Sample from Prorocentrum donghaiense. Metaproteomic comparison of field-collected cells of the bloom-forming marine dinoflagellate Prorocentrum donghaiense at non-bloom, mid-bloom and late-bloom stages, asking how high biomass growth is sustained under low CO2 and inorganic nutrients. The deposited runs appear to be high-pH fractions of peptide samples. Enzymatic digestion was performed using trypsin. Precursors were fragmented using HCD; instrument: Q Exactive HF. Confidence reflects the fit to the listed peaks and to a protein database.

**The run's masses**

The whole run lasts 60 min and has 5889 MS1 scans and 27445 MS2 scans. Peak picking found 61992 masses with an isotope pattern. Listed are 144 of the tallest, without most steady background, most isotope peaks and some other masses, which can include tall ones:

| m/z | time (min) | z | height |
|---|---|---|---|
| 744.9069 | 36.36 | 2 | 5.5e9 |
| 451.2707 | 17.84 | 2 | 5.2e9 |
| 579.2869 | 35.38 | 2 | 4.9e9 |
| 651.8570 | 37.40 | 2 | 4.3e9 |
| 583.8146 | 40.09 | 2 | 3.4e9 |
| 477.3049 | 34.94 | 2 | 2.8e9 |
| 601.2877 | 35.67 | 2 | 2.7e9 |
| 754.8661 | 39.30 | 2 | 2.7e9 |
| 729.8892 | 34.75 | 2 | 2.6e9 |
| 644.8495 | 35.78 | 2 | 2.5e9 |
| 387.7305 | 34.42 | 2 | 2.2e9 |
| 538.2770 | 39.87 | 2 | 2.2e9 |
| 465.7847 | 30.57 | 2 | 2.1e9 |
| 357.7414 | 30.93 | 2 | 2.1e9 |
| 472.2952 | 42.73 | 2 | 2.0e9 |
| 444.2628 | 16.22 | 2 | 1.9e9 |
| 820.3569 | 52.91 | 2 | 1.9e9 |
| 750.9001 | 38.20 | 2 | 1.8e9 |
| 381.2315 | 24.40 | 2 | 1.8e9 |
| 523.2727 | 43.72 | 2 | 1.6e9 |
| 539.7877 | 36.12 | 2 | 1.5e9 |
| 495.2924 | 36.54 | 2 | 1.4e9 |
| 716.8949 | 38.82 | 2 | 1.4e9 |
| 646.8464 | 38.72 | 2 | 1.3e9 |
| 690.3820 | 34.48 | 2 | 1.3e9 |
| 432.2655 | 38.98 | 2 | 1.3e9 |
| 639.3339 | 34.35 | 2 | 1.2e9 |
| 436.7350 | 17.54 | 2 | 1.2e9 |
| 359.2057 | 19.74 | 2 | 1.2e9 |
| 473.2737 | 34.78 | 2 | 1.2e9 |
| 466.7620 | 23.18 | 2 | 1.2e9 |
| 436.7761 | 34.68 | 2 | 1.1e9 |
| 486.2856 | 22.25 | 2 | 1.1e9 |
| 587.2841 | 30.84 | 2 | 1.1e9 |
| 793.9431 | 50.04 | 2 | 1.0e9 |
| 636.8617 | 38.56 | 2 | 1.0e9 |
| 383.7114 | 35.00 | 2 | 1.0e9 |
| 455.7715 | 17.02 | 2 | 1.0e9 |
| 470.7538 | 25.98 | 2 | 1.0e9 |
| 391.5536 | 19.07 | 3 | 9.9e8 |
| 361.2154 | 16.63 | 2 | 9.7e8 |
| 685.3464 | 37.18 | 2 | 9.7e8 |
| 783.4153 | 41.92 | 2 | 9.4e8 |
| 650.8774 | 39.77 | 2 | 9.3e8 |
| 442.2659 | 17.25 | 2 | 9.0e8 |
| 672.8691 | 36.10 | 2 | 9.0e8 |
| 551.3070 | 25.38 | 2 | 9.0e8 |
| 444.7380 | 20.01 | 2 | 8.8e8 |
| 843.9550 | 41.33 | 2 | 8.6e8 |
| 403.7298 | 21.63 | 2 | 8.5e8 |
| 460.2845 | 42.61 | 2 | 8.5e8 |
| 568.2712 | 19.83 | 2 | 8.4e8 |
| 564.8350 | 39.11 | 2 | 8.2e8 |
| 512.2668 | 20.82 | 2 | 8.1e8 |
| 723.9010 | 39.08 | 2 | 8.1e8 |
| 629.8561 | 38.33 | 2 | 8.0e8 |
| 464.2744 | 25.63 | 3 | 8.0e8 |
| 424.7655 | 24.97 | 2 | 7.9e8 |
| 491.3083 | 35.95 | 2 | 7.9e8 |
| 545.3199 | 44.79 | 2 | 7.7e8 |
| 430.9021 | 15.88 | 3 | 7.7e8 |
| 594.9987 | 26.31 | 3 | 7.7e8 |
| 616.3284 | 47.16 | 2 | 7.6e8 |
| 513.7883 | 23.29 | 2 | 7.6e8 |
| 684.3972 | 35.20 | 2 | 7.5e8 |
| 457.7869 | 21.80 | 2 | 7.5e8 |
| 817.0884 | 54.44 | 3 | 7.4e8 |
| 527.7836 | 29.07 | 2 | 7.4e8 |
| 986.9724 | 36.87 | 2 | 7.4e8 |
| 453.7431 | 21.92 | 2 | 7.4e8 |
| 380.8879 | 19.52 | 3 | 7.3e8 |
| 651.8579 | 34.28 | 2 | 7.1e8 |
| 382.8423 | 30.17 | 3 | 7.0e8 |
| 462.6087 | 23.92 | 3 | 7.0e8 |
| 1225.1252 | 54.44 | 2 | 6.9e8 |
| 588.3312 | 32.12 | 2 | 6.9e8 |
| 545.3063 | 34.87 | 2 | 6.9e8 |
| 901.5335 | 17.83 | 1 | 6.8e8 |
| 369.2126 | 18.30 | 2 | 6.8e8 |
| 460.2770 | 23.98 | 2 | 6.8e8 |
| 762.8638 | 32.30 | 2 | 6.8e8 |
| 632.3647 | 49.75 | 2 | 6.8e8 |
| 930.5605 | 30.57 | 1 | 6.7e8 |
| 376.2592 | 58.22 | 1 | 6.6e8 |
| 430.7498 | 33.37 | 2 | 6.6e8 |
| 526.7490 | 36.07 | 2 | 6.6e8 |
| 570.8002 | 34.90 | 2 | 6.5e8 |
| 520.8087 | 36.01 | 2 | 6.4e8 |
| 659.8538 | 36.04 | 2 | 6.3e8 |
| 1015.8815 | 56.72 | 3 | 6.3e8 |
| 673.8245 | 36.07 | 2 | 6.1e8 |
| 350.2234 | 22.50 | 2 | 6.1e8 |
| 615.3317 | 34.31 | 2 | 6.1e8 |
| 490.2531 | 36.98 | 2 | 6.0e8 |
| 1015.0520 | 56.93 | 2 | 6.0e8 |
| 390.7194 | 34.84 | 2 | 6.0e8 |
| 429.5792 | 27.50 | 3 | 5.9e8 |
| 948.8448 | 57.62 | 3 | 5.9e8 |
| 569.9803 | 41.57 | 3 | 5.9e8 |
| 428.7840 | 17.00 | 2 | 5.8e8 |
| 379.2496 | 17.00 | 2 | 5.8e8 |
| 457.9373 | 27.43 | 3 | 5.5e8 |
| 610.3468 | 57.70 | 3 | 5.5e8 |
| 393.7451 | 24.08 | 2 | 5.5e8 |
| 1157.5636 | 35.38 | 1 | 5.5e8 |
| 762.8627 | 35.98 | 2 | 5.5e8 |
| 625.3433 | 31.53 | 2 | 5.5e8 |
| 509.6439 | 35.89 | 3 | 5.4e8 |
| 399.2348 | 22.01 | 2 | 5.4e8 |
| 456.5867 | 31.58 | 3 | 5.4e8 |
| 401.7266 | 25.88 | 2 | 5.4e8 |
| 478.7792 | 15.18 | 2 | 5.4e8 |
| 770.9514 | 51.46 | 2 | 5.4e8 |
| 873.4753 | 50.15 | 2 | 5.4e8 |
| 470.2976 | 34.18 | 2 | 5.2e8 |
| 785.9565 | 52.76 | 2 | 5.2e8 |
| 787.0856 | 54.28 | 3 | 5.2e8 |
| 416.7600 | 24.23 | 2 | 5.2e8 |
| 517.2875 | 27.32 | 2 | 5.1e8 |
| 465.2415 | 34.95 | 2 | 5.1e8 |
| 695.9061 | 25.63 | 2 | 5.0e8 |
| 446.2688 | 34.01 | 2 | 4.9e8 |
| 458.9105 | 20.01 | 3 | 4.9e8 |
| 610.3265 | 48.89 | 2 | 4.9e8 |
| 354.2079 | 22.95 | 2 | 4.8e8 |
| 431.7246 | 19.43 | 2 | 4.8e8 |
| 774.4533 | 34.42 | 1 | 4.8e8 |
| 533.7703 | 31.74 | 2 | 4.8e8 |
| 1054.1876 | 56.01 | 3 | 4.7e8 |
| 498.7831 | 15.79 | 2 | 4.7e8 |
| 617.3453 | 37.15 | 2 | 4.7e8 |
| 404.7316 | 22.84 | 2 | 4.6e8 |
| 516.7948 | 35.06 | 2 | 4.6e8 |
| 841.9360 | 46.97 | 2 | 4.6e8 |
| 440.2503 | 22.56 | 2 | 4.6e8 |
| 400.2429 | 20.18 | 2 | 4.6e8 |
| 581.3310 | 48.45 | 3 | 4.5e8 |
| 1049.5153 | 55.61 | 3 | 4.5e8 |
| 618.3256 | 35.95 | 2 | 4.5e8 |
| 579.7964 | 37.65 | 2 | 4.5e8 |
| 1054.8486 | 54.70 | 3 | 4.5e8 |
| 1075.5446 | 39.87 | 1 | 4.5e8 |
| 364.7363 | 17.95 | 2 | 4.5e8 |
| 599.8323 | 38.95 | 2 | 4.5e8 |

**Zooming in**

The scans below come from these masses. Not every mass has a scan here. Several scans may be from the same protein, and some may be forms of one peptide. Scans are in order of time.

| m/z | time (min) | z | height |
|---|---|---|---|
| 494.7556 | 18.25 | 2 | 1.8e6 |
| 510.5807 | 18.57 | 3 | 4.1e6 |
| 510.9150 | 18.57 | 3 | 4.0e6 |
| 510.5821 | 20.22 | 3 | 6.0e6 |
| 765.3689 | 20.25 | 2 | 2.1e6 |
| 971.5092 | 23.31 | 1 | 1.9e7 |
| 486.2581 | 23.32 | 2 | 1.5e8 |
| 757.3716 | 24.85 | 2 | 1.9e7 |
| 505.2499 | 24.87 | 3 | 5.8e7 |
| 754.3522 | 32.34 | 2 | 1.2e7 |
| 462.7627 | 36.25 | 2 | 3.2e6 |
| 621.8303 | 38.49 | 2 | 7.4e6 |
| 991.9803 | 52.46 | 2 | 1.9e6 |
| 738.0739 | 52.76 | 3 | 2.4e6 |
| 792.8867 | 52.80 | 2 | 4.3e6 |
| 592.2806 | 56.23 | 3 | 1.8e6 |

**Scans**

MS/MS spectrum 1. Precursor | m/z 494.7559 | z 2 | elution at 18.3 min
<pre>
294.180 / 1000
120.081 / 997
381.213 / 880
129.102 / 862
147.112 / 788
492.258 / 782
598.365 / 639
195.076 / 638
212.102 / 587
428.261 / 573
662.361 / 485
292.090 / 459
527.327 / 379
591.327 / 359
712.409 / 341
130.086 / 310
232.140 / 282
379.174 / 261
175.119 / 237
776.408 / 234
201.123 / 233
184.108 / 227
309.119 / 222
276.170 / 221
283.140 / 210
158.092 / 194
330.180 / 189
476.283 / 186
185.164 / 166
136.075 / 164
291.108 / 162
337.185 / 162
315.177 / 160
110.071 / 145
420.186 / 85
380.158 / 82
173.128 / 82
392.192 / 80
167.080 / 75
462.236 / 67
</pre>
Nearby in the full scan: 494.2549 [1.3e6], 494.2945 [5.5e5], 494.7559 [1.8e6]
Peptide candidates:
1. NPNAVLM[+15.9949]GR picked at isotope +1 (0.99)
From: CCHC-type domain-containing protein (PCOR1329_LOCUS36182, A0ABN9T708, Prorocentrum cordatum)
Peak identities: 175.12 = y1, 232.14 = y2, 379.17 = y3, 492.26 = y4, 591.33 = y5, 662.36 = y6, 776.41 = y7, 212.10 = b2, 158.09 = y1-NH3, 315.18 = y3-CH4SO, 428.26 = y4-CH4SO, 527.33 = y5-CH4SO, 598.37 = y6-CH4SO, 712.41 = y7-CH4SO, 195.08 = b2-NH3, 309.12 = b3-NH3, 380.16 = b4-NH3, 184.11 = a2, 283.14 = internal PNA

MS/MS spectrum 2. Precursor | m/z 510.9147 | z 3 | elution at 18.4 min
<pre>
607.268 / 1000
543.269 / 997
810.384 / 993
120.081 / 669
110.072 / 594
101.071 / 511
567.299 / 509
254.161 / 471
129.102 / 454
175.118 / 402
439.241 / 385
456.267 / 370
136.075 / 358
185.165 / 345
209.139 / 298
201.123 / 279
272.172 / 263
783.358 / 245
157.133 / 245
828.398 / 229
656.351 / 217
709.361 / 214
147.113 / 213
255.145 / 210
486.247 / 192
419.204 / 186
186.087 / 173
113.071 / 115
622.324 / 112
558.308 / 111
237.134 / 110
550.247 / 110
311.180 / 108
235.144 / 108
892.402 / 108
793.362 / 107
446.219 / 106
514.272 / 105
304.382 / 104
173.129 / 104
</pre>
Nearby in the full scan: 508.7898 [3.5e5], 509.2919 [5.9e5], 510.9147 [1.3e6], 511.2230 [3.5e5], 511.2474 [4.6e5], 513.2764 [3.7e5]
Peptide candidates:
1. RPGQQAGDLGMM[+15.9949]PR picked at isotope +1 (0.85)
2. RPGQQAGDLGM[+15.9949]MPR picked at isotope +1 (0.10)
Localization is not certain.
From: Uncharacterized protein (PCOR1329_LOCUS85243, A0ABN9YER5, Prorocentrum cordatum)
Peak identities, taking the likeliest candidate: 175.12 = y1, 272.17 = y2, 419.20 = y3, 550.25 = y4, 607.27 = y5, 892.40 = y8, 254.16 = b2, 311.18 = b3, 439.24 = b4, 567.30 = b5, 810.38 = b8, 255.15 = y2-NH3, 486.25 = y4-CH4SO, 543.27 = y5-CH4SO, 656.35 = y6-CH4SO, 828.40 = y8-CH4SO, 237.13 = b2-NH3, 793.36 = b8-NH3, 101.07 = imm(Q)

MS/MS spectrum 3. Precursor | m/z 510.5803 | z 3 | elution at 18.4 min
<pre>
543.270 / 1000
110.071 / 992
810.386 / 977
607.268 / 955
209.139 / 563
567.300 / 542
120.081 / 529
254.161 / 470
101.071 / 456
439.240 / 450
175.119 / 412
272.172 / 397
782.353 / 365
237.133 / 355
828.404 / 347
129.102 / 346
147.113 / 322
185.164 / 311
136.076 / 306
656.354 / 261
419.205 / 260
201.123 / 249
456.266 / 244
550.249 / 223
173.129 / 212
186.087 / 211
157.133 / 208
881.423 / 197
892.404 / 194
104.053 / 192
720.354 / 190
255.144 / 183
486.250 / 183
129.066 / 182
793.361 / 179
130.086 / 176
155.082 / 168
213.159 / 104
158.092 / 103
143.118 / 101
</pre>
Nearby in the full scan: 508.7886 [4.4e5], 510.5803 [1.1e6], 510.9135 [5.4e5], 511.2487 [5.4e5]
Peptide candidates:
1. RPGQQAGDLGMM[+15.9949]PR (0.75)
2. RPGQQAGDLGM[+15.9949]MPR (0.20)
Localization is not certain.
From: Uncharacterized protein (PCOR1329_LOCUS85243, A0ABN9YER5, Prorocentrum cordatum)
Peak identities, taking the likeliest candidate: 175.12 = y1, 272.17 = y2, 419.21 = y3, 550.25 = y4, 607.27 = y5, 720.35 = y6, 892.40 = y8, 254.16 = b2, 439.24 = b4, 567.30 = b5, 810.39 = b8, 158.09 = y1-NH3, 255.14 = y2-NH3, 486.25 = y4-CH4SO, 543.27 = y5-CH4SO, 656.35 = y6-CH4SO, 828.40 = y8-CH4SO, 237.13 = b2-NH3, 793.36 = b8-NH3, 129.07 = internal AG, 155.08 = internal PG, 186.09 = internal GQ, 101.07 = imm(Q), 104.05 = imm(M)

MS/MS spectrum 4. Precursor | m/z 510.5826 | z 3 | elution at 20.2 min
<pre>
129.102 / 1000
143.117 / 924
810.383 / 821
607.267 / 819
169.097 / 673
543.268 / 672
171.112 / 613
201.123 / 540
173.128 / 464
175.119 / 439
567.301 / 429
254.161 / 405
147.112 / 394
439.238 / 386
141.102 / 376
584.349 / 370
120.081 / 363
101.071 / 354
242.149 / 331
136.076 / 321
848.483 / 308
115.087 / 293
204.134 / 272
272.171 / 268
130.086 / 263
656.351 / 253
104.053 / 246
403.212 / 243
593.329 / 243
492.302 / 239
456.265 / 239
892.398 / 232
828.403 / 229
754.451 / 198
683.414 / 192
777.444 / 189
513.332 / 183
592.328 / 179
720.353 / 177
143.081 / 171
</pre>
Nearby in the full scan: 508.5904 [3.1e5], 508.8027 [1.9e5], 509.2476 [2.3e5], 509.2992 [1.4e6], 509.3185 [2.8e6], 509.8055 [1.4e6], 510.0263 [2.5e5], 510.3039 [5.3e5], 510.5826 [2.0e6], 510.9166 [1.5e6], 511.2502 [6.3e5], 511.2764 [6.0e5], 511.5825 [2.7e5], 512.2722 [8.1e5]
Peptide candidates:
1. RPGQQAGDLGM[+15.9949]MPR (0.90)
2. RPGQQAGDLGMM[+15.9949]PR (0.10)
Localization is not certain.
From: Uncharacterized protein (PCOR1329_LOCUS85243, A0ABN9YER5, Prorocentrum cordatum)
Peak identities, taking the likeliest candidate: 175.12 = y1, 272.17 = y2, 403.21 = y3, 607.27 = y5, 720.35 = y6, 892.40 = y8, 254.16 = b2, 439.24 = b4, 567.30 = b5, 810.38 = b8, 543.27 = y5-CH4SO, 656.35 = y6-CH4SO, 828.40 = y8-CH4SO, 101.07 = imm(Q), 104.05 = imm(M)

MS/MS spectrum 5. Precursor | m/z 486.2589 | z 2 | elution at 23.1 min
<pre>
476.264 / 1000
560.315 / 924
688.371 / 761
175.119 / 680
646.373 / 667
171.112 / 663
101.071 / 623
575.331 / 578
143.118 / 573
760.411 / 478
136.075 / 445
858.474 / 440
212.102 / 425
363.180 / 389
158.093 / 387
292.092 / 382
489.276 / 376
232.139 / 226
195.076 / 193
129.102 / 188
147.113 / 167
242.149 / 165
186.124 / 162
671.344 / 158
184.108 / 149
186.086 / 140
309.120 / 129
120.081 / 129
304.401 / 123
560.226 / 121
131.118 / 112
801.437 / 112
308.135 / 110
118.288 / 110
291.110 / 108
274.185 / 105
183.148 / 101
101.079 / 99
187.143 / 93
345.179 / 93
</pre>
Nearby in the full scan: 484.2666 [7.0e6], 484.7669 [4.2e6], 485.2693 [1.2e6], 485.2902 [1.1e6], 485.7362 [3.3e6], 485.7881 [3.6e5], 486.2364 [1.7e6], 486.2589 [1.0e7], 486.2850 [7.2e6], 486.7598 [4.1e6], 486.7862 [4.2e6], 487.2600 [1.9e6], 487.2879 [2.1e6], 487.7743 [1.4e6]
Peptide candidates:
1. NPNAVLMGR (0.99)
From: CCHC-type domain-containing protein (PCOR1329_LOCUS36182, A0ABN9T708, Prorocentrum cordatum)
Peak identities: 175.12 = y1, 232.14 = y2, 363.18 = y3, 476.26 = y4, 575.33 = y5, 646.37 = y6, 760.41 = y7, 212.10 = b2, 158.09 = y1-NH3, 195.08 = b2-NH3, 308.14 = b3-H2O, 309.12 = b3-NH3, 184.11 = a2, 143.12 = internal AV-CO, 171.11 = internal AV, 186.09 = internal NA

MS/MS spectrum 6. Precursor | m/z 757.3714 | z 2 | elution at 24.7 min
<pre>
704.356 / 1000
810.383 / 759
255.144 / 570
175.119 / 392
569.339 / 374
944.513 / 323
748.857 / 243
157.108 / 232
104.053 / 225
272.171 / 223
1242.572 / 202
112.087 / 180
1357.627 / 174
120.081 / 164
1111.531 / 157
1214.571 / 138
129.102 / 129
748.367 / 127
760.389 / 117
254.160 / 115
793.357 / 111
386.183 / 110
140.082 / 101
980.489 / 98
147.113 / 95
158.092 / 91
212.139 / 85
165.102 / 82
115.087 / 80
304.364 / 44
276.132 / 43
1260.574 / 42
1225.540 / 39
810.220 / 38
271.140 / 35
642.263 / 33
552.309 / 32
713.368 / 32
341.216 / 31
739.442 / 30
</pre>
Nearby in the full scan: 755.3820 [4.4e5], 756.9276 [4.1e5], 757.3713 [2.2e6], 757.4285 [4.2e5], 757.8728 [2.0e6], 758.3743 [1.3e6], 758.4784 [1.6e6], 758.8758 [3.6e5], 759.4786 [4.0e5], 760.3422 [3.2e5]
Compared with scan 4, this peptide measures about 16.00 Da lighter. Shared peaks include that scan's b2, b8, y1 and y2. Moved by the same mass: that scan's y6 to 704.36.
Peptide candidates:
1. RPGQQAGDLGMMPR (0.99)
From: Uncharacterized protein (PCOR1329_LOCUS85243, A0ABN9YER5, Prorocentrum cordatum)
Peak identities: 175.12 = y1, 272.17 = y2, 704.36 = y6, 1260.57 = y12, 1357.63 = y13, 254.16 = b2, 810.38 = b8, 980.49 = b10, 1111.53 = b11, 1242.57 = b12, 157.11 = y1-H2O, 158.09 = y1-NH3, 255.14 = y2-NH3, 386.18 = y3-NH3, 793.36 = b8-NH3, 1225.54 = b12-NH3, 1214.57 = a12, 748.37 = prec-H2O²⁺, 748.86 = prec-NH3²⁺, 104.05 = imm(M), 112.09 = imm(R-NH3)

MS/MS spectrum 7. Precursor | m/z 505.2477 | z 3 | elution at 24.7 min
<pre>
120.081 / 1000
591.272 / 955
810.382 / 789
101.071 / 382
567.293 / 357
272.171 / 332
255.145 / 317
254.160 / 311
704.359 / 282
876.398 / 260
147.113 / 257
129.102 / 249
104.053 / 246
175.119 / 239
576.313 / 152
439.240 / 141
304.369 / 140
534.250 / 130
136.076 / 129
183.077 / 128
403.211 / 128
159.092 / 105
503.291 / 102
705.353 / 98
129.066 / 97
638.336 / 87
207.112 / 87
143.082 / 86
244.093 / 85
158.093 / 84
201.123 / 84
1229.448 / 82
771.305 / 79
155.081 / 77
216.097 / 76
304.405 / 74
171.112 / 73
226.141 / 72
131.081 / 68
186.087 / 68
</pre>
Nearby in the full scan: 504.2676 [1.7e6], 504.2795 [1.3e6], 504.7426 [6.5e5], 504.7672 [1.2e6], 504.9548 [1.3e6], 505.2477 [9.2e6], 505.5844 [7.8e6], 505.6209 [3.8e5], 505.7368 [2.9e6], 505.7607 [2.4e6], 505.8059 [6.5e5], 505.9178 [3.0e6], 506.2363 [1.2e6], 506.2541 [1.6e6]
Same neutral mass as scan 6, in a different charge state and at about the same time. The peaks in common include that scan's b2, b8, y1, y2 and y6.
Peptide candidates:
1. RPGQQAGDLGMMPR (0.90)
From: Uncharacterized protein (PCOR1329_LOCUS85243, A0ABN9YER5, Prorocentrum cordatum)
Peak identities: 175.12 = y1, 272.17 = y2, 403.21 = y3, 534.25 = y4, 591.27 = y5, 704.36 = y6, 876.40 = y8, 254.16 = b2, 439.24 = b4, 567.29 = b5, 638.34 = b6, 810.38 = b8, 158.09 = y1-NH3, 255.15 = y2-NH3, 129.07 = internal AG, 155.08 = internal PG, 171.11 = internal LG, 186.09 = internal GQ, 244.09 = internal AGD, 101.07 = imm(Q), 104.05 = imm(M)

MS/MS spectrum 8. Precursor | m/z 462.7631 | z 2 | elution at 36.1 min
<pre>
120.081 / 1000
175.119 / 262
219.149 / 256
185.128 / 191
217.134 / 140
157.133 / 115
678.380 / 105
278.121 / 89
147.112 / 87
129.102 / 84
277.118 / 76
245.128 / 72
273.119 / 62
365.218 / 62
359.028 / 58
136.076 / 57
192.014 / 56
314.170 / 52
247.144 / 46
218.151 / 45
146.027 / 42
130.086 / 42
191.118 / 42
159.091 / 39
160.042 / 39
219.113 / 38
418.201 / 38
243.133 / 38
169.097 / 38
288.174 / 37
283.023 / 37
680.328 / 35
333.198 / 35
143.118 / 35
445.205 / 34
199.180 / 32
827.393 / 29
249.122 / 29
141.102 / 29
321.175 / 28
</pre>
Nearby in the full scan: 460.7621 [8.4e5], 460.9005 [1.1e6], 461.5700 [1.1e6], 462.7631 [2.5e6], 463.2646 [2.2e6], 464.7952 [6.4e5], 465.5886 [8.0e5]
Peptide candidates:
1. FVALEFAK (0.50)
2. none of these (0.50)
From: Uncharacterized protein (PCOR1329_LOCUS40885, A0ABN9TNU9, Prorocentrum cordatum), if the peptide is right
Peak identities: 147.11 = y1, 218.15 = y2, 365.22 = y3, 678.38 = y6, 247.14 = b2, 129.10 = y1-H2O, 130.09 = y1-NH3, 219.15 = a2, 157.13 = internal AL-CO, 185.13 = internal AL, 191.12 = internal FA-CO, 219.11 = internal FA, 243.13 = internal LE, 249.12 = internal EF-CO, 277.12 = internal EF, 314.17 = internal ALE, 120.08 = imm(F)

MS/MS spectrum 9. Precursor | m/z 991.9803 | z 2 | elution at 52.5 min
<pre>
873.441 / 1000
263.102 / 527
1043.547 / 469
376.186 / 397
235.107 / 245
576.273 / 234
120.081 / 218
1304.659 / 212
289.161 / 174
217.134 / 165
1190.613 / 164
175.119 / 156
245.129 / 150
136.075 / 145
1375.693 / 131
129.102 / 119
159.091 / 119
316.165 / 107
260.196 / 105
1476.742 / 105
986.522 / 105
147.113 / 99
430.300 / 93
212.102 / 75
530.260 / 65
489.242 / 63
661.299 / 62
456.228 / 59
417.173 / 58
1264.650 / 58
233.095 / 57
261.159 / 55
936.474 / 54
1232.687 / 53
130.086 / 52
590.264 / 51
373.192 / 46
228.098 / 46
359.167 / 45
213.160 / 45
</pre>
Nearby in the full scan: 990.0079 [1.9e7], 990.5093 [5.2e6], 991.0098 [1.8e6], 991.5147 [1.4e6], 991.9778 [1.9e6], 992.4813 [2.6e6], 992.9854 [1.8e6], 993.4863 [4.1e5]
Peptide candidates:
1. DFIMTANFGLPSISAENR (0.90)
From: MHD domain-containing protein (PCOR1329_LOCUS22289, A0ABN9RQT0, Prorocentrum cordatum)
Peak identities: 175.12 = y1, 289.16 = y2, 489.24 = y4, 576.27 = y5, 873.44 = y8, 986.52 = y9, 1043.55 = y10, 1190.61 = y11, 1304.66 = y12, 1375.69 = y13, 1476.74 = y14, 263.10 = b2, 376.19 = b3, 590.26 = b5-H2O, 661.30 = b6-H2O, 235.11 = a2, 233.10 = internal MT, 261.16 = internal FI, 120.08 = imm(F)

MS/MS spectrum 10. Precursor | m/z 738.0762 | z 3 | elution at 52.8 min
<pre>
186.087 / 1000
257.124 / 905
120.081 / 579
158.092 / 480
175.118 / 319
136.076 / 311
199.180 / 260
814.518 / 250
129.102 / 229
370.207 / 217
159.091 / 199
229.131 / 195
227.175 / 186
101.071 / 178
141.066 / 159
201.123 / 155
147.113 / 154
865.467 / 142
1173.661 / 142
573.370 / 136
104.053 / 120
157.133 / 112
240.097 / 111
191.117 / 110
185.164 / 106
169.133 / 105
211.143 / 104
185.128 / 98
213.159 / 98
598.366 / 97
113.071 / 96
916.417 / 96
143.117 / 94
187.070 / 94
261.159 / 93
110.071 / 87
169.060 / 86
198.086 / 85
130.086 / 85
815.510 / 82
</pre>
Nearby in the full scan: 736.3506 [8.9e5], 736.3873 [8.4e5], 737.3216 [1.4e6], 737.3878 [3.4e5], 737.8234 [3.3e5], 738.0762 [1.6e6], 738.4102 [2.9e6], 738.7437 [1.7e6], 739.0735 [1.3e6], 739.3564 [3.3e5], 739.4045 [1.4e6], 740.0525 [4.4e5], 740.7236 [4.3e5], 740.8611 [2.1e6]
Peptide candidates:
1. NAALLGEDRVPFDQIVSLVR (0.90)
From: Centrosomal protein of 19 kDa (PCOR1329_LOCUS72685, A0ABN9X685, Prorocentrum cordatum)
Peak identities: 175.12 = y1, 573.37 = y5, 814.52 = y7, 1173.66 = y10, 865.47 = y15²⁺, 186.09 = b2, 257.12 = b3, 370.21 = b4, 169.06 = b2-NH3, 240.10 = b3-NH3, 158.09 = a2, 229.13 = a3, 157.13 = internal AL-CO, 185.13 = internal AL, 185.16 = internal IV-CO, 187.07 = internal GE, 199.18 = internal LL-CO, 201.12 = internal SL, 213.16 = internal IV, 227.18 = internal LL, 101.07 = imm(Q), 120.08 = imm(F)

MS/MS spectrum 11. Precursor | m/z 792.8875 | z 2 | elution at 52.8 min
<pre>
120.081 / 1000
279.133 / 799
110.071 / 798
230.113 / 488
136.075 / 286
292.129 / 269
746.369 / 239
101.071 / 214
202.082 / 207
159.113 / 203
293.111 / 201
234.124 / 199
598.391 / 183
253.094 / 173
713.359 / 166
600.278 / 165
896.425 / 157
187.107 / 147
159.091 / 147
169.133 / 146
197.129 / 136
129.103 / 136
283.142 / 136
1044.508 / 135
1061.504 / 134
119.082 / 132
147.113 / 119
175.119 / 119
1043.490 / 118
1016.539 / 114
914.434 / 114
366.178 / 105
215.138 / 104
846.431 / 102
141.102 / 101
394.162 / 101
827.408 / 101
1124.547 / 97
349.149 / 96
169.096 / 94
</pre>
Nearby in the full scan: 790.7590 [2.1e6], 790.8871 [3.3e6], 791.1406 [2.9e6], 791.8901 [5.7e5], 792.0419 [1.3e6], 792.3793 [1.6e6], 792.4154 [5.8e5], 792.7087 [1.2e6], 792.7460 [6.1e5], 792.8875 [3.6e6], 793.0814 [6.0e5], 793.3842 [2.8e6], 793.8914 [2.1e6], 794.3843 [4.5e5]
Peptide candidates:
1. HDISFLNSFITQY (0.99)
From: Uncharacterized protein (PCOR1329_LOCUS49766, A0ABN9UP00, Prorocentrum cordatum)
Peak identities: 253.09 = b2, 366.18 = b3, 600.28 = b5, 713.36 = b6, 827.41 = b7, 914.43 = b8, 1061.50 = b9, 292.13 = y2-H2O, 293.11 = y2-NH3, 394.16 = y3-NH3, 896.43 = b8-H2O, 1043.49 = b9-H2O, 197.13 = internal IT-H2O, 202.08 = internal NS, 215.14 = internal IT, 230.11 = internal TQ, 349.15 = internal NSF, 101.07 = imm(Q), 110.07 = imm(H), 120.08 = imm(F), 136.08 = imm(Y)

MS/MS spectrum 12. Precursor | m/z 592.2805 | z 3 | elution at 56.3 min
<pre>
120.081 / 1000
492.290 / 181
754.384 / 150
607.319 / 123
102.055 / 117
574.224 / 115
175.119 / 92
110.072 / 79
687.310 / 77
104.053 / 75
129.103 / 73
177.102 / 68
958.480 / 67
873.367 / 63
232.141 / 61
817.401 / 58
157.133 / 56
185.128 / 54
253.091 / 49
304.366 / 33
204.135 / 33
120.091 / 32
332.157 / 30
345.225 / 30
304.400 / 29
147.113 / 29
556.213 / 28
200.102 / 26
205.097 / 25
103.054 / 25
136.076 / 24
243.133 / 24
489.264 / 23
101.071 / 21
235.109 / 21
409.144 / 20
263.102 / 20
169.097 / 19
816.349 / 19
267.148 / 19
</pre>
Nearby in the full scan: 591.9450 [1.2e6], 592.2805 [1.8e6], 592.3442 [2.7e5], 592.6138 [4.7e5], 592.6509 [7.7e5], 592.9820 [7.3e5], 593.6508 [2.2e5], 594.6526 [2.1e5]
Peptide candidates:
1. HDSSFLEGFFDFIGR picked at isotope +1 (0.99)
From: Uncharacterized protein (PCOR1329_LOCUS49766, A0ABN9UP00, Prorocentrum cordatum)
Peak identities: 175.12 = y1, 232.14 = y2, 345.23 = y3, 492.29 = y4, 607.32 = y5, 754.38 = y6, 958.48 = y8, 253.09 = b2, 574.22 = b5, 687.31 = b6, 816.35 = b7, 873.37 = b8, 409.14 = b4-H2O, 556.21 = b5-H2O, 177.10 = internal GF-CO, 205.10 = internal GF, 235.11 = internal SF, 243.13 = internal LE, 263.10 = internal FD, 102.06 = imm(E), 110.07 = imm(H), 120.08 = imm(F)

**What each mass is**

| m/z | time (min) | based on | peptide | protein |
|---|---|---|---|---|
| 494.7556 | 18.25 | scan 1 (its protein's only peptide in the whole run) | NPNAVLM[+15.9949]GR picked at isotope +1 | CCHC-type domain-containing protein (A0ABN9T708) (rests on one peptide) |
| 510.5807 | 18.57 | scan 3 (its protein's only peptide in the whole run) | RPGQQAGDLGMM[+15.9949]PR (site uncertain) | Uncharacterized protein (A0ABN9YER5) (rests on one peptide) |
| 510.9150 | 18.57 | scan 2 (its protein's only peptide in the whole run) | RPGQQAGDLGMM[+15.9949]PR picked at isotope +1 (site uncertain) | Uncharacterized protein (A0ABN9YER5) (rests on one peptide) |
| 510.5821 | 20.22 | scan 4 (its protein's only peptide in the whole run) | RPGQQAGDLGM[+15.9949]MPR (site uncertain) | Uncharacterized protein (A0ABN9YER5) (rests on one peptide) |
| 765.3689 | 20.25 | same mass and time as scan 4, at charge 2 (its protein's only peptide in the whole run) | RPGQQAGDLGM[+15.9949]MPR (site uncertain) | Uncharacterized protein (A0ABN9YER5) (rests on one peptide) |
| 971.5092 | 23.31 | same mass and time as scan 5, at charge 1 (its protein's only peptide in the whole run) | NPNAVLMGR | CCHC-type domain-containing protein (A0ABN9T708) (rests on one peptide) |
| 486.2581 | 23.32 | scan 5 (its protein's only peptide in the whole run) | NPNAVLMGR | CCHC-type domain-containing protein (A0ABN9T708) (rests on one peptide) |
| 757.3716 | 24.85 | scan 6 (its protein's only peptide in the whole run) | RPGQQAGDLGMMPR | Uncharacterized protein (A0ABN9YER5) (rests on one peptide) |
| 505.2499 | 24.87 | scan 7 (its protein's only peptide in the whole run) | RPGQQAGDLGMMPR | Uncharacterized protein (A0ABN9YER5) (rests on one peptide) |
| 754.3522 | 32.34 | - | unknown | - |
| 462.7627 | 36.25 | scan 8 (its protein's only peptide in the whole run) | FVALEFAK (uncertain) | Uncharacterized protein (A0ABN9TNU9), if the peptide is right (rests on one peptide) |
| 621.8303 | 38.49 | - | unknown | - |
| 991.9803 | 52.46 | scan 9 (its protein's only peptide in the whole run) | DFIMTANFGLPSISAENR | MHD domain-containing protein (A0ABN9RQT0) (rests on one peptide) |
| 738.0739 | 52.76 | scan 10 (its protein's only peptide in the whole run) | NAALLGEDRVPFDQIVSLVR | Centrosomal protein of 19 kDa (A0ABN9X685) (rests on one peptide) |
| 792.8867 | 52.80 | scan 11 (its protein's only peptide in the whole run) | HDISFLNSFITQY | Uncharacterized protein (A0ABN9UP00) (rests on one peptide) |
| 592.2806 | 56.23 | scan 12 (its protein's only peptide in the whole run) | HDSSFLEGFFDFIGR picked at isotope +1 | Uncharacterized protein (A0ABN9UP00) (rests on one peptide) |

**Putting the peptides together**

- Scans 11 and 12: 2 peptides of Uncharacterized protein (PCOR1329_LOCUS49766, A0ABN9UP00, Prorocentrum cordatum). These scans cover residues 36-48 and 101-115 of its 284 residues.